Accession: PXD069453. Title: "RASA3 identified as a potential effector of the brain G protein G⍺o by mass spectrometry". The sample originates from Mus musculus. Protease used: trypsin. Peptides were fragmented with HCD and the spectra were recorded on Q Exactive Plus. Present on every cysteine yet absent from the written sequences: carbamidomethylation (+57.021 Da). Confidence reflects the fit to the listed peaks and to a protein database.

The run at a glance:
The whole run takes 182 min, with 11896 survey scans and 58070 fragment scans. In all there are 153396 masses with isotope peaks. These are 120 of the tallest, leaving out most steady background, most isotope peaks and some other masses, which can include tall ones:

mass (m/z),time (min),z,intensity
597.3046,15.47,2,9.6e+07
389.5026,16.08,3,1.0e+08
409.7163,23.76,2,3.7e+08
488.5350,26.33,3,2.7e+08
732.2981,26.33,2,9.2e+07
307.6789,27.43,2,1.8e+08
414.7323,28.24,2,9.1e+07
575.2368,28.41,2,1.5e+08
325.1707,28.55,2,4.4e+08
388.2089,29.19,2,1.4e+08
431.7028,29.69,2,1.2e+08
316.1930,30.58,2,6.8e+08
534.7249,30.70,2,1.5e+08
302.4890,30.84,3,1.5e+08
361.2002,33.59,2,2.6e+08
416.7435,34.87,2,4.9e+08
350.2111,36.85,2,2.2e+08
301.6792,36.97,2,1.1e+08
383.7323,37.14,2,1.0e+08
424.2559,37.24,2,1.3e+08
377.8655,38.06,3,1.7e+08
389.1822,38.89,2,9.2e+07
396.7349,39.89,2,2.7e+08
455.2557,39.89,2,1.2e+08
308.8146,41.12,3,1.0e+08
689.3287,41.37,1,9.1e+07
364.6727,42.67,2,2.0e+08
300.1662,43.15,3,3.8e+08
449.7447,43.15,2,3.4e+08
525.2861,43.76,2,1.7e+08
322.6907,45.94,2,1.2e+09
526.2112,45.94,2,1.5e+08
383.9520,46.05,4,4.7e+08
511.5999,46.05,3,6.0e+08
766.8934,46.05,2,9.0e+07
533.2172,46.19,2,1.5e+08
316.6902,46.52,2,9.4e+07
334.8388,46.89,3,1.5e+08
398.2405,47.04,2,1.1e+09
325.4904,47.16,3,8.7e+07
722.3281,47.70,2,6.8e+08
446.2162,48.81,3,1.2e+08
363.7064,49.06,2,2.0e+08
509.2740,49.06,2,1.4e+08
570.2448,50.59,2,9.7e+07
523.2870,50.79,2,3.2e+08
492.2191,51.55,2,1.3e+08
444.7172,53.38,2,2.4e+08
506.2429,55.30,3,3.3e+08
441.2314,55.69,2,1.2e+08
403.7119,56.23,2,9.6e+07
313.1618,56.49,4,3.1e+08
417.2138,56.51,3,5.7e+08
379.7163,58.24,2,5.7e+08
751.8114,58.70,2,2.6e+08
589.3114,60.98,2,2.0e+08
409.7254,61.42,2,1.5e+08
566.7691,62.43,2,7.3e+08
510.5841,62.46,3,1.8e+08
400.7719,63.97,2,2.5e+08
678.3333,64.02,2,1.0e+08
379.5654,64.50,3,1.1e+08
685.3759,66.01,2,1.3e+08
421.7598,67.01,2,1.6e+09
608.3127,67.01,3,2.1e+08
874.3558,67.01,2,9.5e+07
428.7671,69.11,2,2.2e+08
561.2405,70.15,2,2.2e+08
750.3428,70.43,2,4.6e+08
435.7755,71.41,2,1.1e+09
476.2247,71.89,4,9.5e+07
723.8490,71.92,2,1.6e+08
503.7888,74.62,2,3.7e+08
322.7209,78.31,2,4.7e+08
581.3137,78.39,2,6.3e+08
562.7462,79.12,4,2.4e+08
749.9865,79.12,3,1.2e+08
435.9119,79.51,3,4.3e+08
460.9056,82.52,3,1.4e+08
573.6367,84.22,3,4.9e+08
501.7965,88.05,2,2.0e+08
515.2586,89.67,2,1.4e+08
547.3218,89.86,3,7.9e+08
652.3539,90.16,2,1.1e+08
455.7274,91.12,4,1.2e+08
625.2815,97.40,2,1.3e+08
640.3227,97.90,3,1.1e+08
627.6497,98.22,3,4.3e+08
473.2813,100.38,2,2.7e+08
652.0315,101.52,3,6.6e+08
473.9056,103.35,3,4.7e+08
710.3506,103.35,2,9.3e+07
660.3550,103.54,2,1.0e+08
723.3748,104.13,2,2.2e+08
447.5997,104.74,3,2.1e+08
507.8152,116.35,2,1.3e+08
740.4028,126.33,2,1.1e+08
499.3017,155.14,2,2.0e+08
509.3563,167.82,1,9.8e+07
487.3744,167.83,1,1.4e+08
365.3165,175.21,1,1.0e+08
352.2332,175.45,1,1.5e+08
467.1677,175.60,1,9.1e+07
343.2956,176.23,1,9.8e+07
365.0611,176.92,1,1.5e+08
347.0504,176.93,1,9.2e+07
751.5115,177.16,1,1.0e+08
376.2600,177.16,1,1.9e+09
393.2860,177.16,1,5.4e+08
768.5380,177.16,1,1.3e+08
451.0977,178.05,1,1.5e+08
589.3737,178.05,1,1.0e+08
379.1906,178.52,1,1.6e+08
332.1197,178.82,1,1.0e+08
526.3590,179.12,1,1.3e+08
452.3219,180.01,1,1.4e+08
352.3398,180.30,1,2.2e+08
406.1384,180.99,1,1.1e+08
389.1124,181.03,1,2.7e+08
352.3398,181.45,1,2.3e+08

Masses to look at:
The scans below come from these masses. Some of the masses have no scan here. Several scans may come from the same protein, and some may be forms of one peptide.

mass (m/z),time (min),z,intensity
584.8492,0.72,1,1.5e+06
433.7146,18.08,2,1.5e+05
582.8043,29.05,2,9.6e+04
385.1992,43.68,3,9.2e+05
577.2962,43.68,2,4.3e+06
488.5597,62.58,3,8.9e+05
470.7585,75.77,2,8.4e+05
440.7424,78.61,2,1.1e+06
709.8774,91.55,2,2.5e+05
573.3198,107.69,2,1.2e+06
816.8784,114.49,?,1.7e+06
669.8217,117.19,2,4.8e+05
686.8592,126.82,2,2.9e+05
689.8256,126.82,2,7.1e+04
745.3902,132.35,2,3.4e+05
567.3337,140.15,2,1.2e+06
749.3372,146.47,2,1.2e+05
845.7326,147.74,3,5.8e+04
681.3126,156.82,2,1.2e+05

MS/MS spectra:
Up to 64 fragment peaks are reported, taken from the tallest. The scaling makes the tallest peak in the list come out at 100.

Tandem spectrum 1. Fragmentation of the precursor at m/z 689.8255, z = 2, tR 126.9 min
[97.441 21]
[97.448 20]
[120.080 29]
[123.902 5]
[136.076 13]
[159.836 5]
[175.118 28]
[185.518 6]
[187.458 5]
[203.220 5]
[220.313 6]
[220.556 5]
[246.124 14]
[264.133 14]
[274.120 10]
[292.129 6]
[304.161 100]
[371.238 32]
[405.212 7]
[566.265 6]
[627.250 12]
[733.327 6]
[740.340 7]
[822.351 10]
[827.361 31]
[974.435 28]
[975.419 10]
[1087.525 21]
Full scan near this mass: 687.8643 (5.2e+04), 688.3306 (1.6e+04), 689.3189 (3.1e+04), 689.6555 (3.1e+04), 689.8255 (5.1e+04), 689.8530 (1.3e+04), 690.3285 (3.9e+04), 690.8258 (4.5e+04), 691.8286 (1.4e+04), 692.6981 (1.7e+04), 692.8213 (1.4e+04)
Proposed peptide: QYLFSLYECR [high]
From: 26S proteasome non-ATPase regulatory subunit 6 (Psmd6, Q99JI4)
Annotation:
m/z 827.361: y6
m/z 120.080: immonium F
m/z 974.435: y7
m/z 175.118: y1
m/z 1087.525: y8
m/z 264.133: a2
m/z 136.076: immonium Y
m/z 627.250: y4
m/z 274.120: b2-H2O
m/z 740.340: y5
m/z 405.212: b3
m/z 292.129: b2

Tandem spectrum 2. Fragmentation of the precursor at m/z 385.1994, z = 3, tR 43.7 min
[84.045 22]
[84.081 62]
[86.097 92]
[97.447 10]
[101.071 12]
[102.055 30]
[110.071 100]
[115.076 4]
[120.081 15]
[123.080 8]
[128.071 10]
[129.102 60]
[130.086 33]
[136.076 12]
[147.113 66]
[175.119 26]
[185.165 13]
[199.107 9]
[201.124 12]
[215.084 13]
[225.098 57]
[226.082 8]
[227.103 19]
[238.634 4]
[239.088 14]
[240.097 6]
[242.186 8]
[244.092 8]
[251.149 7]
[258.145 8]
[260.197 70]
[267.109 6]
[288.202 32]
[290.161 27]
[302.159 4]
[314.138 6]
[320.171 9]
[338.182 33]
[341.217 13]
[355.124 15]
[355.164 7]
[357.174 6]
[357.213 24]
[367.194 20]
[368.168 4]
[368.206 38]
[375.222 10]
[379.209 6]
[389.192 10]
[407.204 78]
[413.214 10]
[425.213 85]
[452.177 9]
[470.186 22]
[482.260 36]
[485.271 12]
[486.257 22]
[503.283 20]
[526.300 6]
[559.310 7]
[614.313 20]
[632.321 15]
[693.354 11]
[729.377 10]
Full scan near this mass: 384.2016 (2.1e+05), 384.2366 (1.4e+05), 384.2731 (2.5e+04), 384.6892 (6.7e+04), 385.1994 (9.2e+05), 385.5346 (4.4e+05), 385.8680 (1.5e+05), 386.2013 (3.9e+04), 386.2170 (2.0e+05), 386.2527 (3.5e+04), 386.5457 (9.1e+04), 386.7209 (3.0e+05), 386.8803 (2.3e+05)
Proposed peptide: HSLSPEQDIK [high]
From: Acyl-coenzyme A thioesterase 9, mitochondrial (Acot9, Q9R0X4) (or a close relative)
Annotation:
m/z 110.071: immonium H
m/z 86.097: immonium L/I
m/z 425.213: b4
m/z 407.204: b4-H2O
m/z 260.197: y2
m/z 147.113: y1
m/z 84.081: immonium K-NH3
m/z 129.102: y1-H2O
m/z 225.098: b2
m/z 338.182: b3
m/z 130.086: y1-NH3
m/z 102.055: immonium E
m/z 357.213: y3-H2O
m/z 84.045: immonium E-H2O
m/z 486.257: y4-NH3
m/z 470.186: internal-PEQD
m/z 614.313: y5-H2O
m/z 503.283: y4
m/z 227.103: internal-PE
m/z 632.321: y5
m/z 101.071: immonium Q
m/z 201.124: internal-SL
m/z 485.271: y4-H2O
m/z 729.377: y6
m/z 375.222: y3
m/z 320.171: b3-H2O
m/z 199.107: internal-PE-CO
m/z 244.092: internal-QD
m/z 242.186: y2-H2O
m/z 357.174: internal-QDI

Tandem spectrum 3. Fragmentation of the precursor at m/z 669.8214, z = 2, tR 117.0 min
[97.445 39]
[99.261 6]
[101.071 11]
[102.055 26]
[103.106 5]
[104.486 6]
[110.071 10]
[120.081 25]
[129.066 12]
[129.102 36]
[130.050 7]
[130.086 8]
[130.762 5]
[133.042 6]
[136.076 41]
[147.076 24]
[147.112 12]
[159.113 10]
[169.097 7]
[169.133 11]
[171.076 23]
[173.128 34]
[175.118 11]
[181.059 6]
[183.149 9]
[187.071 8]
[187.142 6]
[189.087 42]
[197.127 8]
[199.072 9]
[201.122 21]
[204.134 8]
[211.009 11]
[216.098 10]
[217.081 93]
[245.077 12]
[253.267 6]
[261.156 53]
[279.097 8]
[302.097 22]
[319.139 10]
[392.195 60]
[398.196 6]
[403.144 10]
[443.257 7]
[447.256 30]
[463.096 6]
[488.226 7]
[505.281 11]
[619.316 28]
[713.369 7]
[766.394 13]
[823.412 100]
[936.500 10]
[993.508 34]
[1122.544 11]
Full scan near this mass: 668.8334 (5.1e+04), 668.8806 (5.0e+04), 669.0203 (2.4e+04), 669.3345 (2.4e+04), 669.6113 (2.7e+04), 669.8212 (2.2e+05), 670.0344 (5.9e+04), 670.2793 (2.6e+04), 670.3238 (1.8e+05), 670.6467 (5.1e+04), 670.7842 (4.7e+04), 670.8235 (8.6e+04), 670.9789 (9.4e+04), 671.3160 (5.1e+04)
Proposed peptide: TDEGLGFNIMGGK [high]
From: Protein lin-7 homolog B (Lin7b, O88951)
Annotation:
m/z 823.412: y8
m/z 217.081: b2
m/z 392.195: y4
m/z 261.156: y3
m/z 189.087: a2
m/z 129.102: y1-H2O
m/z 993.508: y10
m/z 619.316: y6
m/z 102.055: immonium E
m/z 120.081: immonium F
m/z 302.097: internal-DEG
m/z 766.394: y7
m/z 147.112: y1
m/z 245.077: internal-DE
m/z 505.281: y5
m/z 1122.544: y11
m/z 936.500: y9
m/z 403.144: b4
m/z 319.139: internal-GFN
m/z 199.072: b2-H2O
m/z 130.086: y1-NH3
m/z 204.134: y2
m/z 187.071: internal-EG

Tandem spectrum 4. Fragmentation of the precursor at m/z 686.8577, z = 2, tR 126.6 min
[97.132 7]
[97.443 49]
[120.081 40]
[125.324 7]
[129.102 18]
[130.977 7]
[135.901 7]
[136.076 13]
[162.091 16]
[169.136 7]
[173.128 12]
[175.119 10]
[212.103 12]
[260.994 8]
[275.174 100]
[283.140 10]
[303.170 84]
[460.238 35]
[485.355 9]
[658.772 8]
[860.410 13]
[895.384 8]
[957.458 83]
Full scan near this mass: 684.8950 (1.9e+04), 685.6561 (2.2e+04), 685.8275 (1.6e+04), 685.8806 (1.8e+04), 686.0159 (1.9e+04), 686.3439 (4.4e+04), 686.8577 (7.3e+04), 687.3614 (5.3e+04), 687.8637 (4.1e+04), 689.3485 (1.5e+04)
Proposed peptide: no confident match

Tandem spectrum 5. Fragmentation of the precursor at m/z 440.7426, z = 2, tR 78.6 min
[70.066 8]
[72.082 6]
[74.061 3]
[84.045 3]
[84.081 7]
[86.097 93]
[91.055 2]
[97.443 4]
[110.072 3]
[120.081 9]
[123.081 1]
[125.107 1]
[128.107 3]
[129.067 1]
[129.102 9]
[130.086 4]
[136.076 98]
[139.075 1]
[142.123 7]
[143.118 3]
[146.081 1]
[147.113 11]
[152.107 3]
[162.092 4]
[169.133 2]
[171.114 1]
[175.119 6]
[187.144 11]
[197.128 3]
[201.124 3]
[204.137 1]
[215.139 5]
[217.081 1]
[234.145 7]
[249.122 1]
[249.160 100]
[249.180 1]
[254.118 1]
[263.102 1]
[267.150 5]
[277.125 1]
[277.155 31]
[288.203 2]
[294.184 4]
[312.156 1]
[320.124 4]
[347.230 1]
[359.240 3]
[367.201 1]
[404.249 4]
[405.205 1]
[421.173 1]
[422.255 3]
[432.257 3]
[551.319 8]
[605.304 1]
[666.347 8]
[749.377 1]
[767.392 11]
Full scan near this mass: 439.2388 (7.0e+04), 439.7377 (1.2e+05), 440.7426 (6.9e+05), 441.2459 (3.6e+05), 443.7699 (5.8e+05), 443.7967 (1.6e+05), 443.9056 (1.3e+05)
Proposed peptide: LTDFGLSK [fairly high]; ITDFGLSK [very low]
I/L variants: identical fragment masses.
From: Microtubule-associated serine/threonine-protein kinase 1 (Mast1, Q9R1L5) (or a close relative)
Annotation, assuming the first:
m/z 86.097: immonium L/I
m/z 147.113: y1
m/z 187.144: a2
m/z 767.392: y7
m/z 129.102: y1-H2O
m/z 120.081: immonium F
m/z 551.319: y5
m/z 666.347: y6
m/z 234.145: y2
m/z 84.081: immonium K-NH3
m/z 215.139: b2
m/z 130.086: y1-NH3
m/z 320.124: internal-DFG
m/z 404.249: y4
m/z 197.128: b2-H2O
m/z 74.061: immonium T
m/z 749.377: y7-H2O
m/z 421.173: internal-TDFG
m/z 312.156: b3-H2O
m/z 347.230: y3

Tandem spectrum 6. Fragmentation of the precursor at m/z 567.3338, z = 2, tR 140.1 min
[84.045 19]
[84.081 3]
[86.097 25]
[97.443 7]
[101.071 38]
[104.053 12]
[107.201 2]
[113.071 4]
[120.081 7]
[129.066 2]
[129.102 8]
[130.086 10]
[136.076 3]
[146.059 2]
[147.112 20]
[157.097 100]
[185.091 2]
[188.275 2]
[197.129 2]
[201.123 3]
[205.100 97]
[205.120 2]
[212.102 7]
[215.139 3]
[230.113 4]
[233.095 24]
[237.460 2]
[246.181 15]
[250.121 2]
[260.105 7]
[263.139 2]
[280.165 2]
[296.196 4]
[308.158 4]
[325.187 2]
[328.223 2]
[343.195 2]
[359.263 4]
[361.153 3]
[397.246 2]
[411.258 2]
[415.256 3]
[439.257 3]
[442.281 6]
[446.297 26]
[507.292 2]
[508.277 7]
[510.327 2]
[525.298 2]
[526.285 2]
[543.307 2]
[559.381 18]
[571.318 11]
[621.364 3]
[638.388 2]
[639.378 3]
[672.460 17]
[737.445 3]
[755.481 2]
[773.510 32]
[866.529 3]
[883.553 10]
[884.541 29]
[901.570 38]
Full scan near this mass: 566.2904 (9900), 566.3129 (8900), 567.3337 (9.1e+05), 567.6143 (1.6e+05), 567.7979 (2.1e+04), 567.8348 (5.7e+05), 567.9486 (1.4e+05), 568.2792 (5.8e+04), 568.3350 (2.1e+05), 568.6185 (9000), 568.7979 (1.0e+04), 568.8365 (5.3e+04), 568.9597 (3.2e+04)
Proposed peptide: TMQTLLSLVK [high]
From: Hypoxanthine-guanine phosphoribosyltransferase (Hprt1, P00493)
Annotation:
m/z 205.100: a2
m/z 101.071: immonium Q
m/z 901.570: y8
m/z 773.510: y7
m/z 884.541: y8-NH3
m/z 446.297: y4
m/z 86.097: immonium L/I
m/z 233.095: b2
m/z 147.112: y1
m/z 84.045: immonium Q-NH3
m/z 559.381: y5
m/z 672.460: y6
m/z 246.181: y2
m/z 104.053: immonium M
m/z 883.553: y8-H2O
m/z 130.086: y1-NH3
m/z 129.102: y1-H2O
m/z 260.105: internal-MQ
m/z 212.102: internal-QT-H2O
m/z 442.281: y8-H2O++
m/z 359.263: y3
m/z 230.113: internal-QT
m/z 215.139: internal-TL
m/z 84.081: immonium K-NH3
m/z 361.153: b3
m/z 201.123: internal-LS
m/z 415.256: internal-TLLS
m/z 325.187: internal-QTL-H2O
m/z 343.195: internal-QTL
m/z 328.223: y6-NH3++
m/z 197.129: internal-TL-H2O

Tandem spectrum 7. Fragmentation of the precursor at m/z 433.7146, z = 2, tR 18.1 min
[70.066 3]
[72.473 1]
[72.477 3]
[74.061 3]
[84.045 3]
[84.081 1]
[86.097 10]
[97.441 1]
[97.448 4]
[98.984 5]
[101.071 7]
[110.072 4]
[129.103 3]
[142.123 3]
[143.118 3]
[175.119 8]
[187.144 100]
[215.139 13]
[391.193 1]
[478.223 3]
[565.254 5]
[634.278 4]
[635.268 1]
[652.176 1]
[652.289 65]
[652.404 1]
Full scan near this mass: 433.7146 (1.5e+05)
Proposed peptide: TISSSSER [high]
From: Phosphatidylinositol-3-phosphate phosphatase MTMR1 (Mtmr1, Q9Z2C4)
Annotation:
m/z 187.144: a2
m/z 652.289: y6
m/z 215.139: b2
m/z 86.097: immonium L/I
m/z 175.119: y1
m/z 565.254: y5
m/z 634.278: y6-H2O
m/z 74.061: a1
m/z 478.223: y4
m/z 84.045: immonium E-H2O
m/z 635.268: y6-NH3
m/z 391.193: y3

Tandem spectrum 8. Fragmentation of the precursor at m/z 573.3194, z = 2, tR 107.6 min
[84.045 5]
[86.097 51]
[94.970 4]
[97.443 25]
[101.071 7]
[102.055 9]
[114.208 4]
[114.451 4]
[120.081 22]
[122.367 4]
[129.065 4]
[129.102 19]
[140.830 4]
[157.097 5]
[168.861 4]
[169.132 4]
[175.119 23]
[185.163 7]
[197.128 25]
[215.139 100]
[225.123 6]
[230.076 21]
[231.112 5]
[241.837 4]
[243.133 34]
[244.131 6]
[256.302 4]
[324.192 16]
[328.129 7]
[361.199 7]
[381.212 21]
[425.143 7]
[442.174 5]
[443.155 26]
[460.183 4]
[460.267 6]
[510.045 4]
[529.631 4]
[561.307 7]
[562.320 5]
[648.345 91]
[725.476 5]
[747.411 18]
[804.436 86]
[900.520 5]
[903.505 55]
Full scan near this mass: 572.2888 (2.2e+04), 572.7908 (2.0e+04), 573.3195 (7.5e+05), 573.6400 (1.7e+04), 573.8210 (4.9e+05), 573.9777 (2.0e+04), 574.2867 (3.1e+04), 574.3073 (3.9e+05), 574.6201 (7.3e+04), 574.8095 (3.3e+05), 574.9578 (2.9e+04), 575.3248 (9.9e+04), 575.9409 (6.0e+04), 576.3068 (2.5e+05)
Proposed peptide: EIVGVSTVWR [high]
From: Acyl-coenzyme A thioesterase 9, mitochondrial (Acot9, Q9R0X4)
Annotation:
m/z 215.139: a2
m/z 648.345: y5
m/z 804.436: y7
m/z 903.505: y8
m/z 86.097: immonium L/I
m/z 243.133: b2
m/z 175.119: y1
m/z 381.212: b4-H2O
m/z 129.102: internal-VG-CO
m/z 747.411: y6
m/z 324.192: b3-H2O
m/z 102.055: a1
m/z 561.307: y4
m/z 361.199: y2
m/z 244.131: internal-GVS
m/z 225.123: b2-H2O
m/z 460.267: y3
m/z 84.045: immonium E-H2O
m/z 157.097: internal-VG

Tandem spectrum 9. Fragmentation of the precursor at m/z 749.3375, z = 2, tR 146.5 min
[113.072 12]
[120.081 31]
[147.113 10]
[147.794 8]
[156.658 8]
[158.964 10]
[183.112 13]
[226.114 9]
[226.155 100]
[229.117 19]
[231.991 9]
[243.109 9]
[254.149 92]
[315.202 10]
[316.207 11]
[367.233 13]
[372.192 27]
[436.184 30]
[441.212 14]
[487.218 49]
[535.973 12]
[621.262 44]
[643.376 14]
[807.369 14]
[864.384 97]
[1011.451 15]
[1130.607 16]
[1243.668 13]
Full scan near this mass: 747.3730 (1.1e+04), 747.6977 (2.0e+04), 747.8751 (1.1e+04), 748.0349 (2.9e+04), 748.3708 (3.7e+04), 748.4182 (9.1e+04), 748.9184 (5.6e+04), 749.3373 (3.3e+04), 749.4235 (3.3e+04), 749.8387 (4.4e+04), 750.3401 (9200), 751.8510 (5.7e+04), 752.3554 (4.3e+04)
Proposed peptide: (-17.03)-QFLDFGSVNACEK [high]
From: [Pyruvate dehydrogenase (acetyl-transferring)] kinase isozyme 1, mitochondrial (Pdk1, Q8BFP9)
Annotation:
m/z 864.384: y8
m/z 487.218: b4
m/z 621.262: y5
m/z 120.081: immonium F
m/z 436.184: y3
m/z 372.192: b3
m/z 229.117: internal-LD
m/z 1011.451: y9
m/z 807.369: y7
m/z 147.113: y1

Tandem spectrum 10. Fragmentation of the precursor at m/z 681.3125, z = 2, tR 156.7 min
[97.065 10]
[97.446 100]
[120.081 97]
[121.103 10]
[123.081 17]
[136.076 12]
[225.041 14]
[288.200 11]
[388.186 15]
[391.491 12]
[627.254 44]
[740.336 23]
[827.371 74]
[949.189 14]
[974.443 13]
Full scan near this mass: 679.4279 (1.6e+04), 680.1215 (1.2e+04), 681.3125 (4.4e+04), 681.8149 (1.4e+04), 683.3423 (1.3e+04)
Relative to scan 1, the neutral mass is about 17.03 Da lighter. Shared peaks include scan 1's y4, y5, y6 and y7. Moved by the same mass: scan 1's b3 to 388.186.
Proposed peptide: (-17.03)-QYLFSLYECR [fairly high]
From: 26S proteasome non-ATPase regulatory subunit 6 (Psmd6, Q99JI4)
Annotation:
m/z 120.081: immonium F
m/z 827.371: y6
m/z 627.254: y4
m/z 740.336: y5
m/z 388.186: b3
m/z 974.443: y7
m/z 136.076: immonium Y

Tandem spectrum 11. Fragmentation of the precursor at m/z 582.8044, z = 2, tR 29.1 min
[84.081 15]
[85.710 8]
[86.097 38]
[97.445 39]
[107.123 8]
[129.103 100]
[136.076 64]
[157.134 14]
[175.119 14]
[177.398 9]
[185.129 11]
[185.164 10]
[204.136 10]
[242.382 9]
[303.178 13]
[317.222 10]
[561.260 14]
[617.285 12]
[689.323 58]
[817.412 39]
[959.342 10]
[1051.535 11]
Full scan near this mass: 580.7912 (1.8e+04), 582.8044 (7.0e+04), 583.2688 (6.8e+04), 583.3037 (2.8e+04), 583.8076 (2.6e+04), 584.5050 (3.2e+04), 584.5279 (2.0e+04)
Proposed peptide: LAYKQEEQR [high]
From: Phosphatidylinositol-3-phosphate phosphatase MTMR1 (Mtmr1, Q9Z2C4)
Annotation:
m/z 136.076: immonium Y
m/z 689.323: y5
m/z 817.412: y6
m/z 86.097: immonium L/I
m/z 84.081: immonium K-NH3
m/z 157.134: a2
m/z 175.119: y1
m/z 561.260: y4
m/z 303.178: y2
m/z 185.129: b2

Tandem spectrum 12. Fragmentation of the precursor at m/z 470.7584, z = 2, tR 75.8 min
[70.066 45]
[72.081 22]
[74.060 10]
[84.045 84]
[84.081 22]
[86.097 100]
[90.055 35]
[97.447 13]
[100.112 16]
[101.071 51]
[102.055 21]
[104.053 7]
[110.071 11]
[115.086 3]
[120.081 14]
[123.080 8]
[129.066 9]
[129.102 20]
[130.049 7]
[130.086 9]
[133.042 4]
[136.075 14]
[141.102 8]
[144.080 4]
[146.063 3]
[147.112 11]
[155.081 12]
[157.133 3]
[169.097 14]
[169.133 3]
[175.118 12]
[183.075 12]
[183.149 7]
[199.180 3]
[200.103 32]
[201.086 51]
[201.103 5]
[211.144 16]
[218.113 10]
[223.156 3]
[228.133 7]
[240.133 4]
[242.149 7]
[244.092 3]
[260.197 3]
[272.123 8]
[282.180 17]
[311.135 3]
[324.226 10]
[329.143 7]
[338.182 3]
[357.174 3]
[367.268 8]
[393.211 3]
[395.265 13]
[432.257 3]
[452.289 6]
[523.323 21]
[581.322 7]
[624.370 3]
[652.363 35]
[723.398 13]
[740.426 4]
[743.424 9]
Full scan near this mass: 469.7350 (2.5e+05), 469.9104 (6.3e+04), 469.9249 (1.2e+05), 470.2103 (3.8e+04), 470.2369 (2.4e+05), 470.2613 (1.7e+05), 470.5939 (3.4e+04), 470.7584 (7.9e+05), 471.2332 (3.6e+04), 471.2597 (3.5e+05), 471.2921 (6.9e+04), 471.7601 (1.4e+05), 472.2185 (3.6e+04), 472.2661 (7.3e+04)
Proposed peptide: APLLQEAQA [high]
From: 5'-nucleotidase domain-containing protein 3 (Nt5dc3, Q3UHB1)
Annotation:
m/z 86.097: immonium L/I
m/z 84.045: immonium E-H2O
m/z 201.086: y2-NH3
m/z 101.071: immonium Q
m/z 70.066: immonium P
m/z 90.055: y1
m/z 652.363: b6
m/z 200.103: y2-H2O
m/z 523.323: b5
m/z 102.055: immonium E
m/z 282.180: b3
m/z 169.097: b2
m/z 395.265: b4
m/z 723.398: b7
m/z 218.113: y2
m/z 324.226: internal-PLL
m/z 272.123: y3-NH3
m/z 141.102: a2
m/z 367.268: a4
m/z 329.143: internal-QEA
m/z 452.289: internal-PLLQ
m/z 311.135: internal-QEA-H2O
m/z 624.370: a6

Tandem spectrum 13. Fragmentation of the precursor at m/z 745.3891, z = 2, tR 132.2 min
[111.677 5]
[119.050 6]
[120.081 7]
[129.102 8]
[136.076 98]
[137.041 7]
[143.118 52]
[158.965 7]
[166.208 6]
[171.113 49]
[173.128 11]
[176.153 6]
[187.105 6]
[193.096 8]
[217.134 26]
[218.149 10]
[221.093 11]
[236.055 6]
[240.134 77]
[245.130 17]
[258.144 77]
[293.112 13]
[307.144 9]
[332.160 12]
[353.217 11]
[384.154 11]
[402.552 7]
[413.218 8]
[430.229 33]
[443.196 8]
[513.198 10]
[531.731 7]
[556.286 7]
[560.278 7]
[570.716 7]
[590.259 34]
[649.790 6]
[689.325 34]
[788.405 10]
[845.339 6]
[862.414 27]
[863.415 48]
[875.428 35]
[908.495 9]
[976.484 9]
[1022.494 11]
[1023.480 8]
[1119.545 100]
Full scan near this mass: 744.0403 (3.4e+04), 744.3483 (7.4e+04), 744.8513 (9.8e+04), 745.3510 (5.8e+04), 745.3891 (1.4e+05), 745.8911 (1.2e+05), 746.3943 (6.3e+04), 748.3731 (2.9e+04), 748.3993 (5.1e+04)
Proposed peptide: AVSLPFSVVCPDAK [high]
From: Progranulin (Grn, P28798)
Annotation:
m/z 1119.545: y10
m/z 258.144: b3
m/z 240.134: b3-H2O
m/z 143.118: a2
m/z 171.113: b2
m/z 875.428: y8
m/z 590.259: y5
m/z 689.325: y6
m/z 430.229: y4
m/z 217.134: internal-PF-CO
m/z 245.130: internal-PF
m/z 332.160: internal-PFS
m/z 1022.494: y9
m/z 353.217: b4-H2O
m/z 218.149: y2
m/z 129.102: y1-H2O
m/z 120.081: immonium F
m/z 560.278: y10++
m/z 187.105: internal-VS

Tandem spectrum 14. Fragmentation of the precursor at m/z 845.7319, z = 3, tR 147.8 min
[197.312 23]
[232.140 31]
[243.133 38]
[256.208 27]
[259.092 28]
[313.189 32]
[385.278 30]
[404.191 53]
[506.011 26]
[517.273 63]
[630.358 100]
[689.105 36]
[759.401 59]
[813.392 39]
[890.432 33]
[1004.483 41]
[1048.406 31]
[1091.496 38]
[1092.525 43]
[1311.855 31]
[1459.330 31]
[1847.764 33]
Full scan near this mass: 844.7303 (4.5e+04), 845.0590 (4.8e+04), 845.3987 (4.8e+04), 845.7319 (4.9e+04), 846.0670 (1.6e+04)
Proposed peptide: no confident match

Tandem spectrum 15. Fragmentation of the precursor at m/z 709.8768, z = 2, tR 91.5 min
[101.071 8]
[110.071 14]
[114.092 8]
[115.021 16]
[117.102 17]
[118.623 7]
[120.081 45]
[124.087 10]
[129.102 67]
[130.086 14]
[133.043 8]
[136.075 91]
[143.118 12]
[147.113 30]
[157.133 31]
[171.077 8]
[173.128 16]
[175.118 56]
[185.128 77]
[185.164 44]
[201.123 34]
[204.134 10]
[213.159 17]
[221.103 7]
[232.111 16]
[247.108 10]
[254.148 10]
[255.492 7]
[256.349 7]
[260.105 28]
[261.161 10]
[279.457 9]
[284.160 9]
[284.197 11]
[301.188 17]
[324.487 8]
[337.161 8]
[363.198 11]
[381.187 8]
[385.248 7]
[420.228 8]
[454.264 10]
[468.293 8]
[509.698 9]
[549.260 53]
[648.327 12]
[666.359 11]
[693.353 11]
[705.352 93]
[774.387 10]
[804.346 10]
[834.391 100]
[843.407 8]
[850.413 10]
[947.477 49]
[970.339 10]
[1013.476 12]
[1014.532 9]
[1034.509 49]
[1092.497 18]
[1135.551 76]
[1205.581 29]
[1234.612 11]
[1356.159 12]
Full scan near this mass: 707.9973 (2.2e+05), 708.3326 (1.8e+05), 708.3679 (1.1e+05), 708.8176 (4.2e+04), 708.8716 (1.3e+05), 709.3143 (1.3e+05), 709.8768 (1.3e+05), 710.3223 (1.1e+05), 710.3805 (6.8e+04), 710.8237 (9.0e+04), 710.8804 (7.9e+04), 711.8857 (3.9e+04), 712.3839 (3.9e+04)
Proposed peptide: LAVTSLEGVGESTR [high]
From: NADPH:adrenodoxin oxidoreductase, mitochondrial (Fdxr, Q61578)
Annotation:
m/z 834.391: y8
m/z 705.352: y7
m/z 185.128: b2
m/z 1135.551: y11
m/z 175.118: y1
m/z 549.260: y5
m/z 947.477: y9
m/z 1034.509: y10
m/z 201.123: internal-VT
m/z 157.133: a2
m/z 173.128: internal-VT-CO
m/z 648.327: y6
m/z 1234.612: y12
m/z 363.198: y3
m/z 284.197: b3
m/z 454.264: b5-H2O
m/z 385.248: b4

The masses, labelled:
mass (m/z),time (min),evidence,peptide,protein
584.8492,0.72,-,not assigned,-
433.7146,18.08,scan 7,TISSSSER,Mtmr1
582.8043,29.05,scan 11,LAYKQEEQR,Mtmr1
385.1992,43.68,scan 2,HSLSPEQDIK,Acot9 (or a close relative)
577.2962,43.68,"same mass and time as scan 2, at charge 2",HSLSPEQDIK,Acot9 (or a close relative)
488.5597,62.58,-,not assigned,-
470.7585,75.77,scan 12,APLLQEAQA,Nt5dc3
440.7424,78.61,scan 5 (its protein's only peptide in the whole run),LTDFGLSK,Mast1 (or a close relative) (rests on one peptide)
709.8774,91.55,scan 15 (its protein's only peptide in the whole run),LAVTSLEGVGESTR,Fdxr (rests on one peptide)
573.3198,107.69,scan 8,EIVGVSTVWR,Acot9
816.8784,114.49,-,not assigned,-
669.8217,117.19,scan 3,TDEGLGFNIMGGK,Lin7b
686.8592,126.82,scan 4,not assigned,-
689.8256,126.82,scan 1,QYLFSLYECR,Psmd6
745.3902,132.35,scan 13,AVSLPFSVVCPDAK,Grn
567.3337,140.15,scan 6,TMQTLLSLVK,Hprt1
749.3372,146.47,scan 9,(-17.03)-QFLDFGSVNACEK,Pdk1
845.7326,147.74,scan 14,not assigned,-
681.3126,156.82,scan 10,(-17.03)-QYLFSLYECR,Psmd6

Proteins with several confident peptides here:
- Scans 2 and 8: 2 peptides of Acyl-coenzyme A thioesterase 9, mitochondrial (Acot9, Q9R0X4). These scans cover residues 45-54 and 156-165 of its 439 residues. 1 of the peptides could also come from a close relative.
- Scans 7 and 11: 2 peptides of Phosphatidylinositol-3-phosphate phosphatase MTMR1 (Mtmr1, Q9Z2C4). These scans cover residues 188-196 and 647-654 of its 669 residues.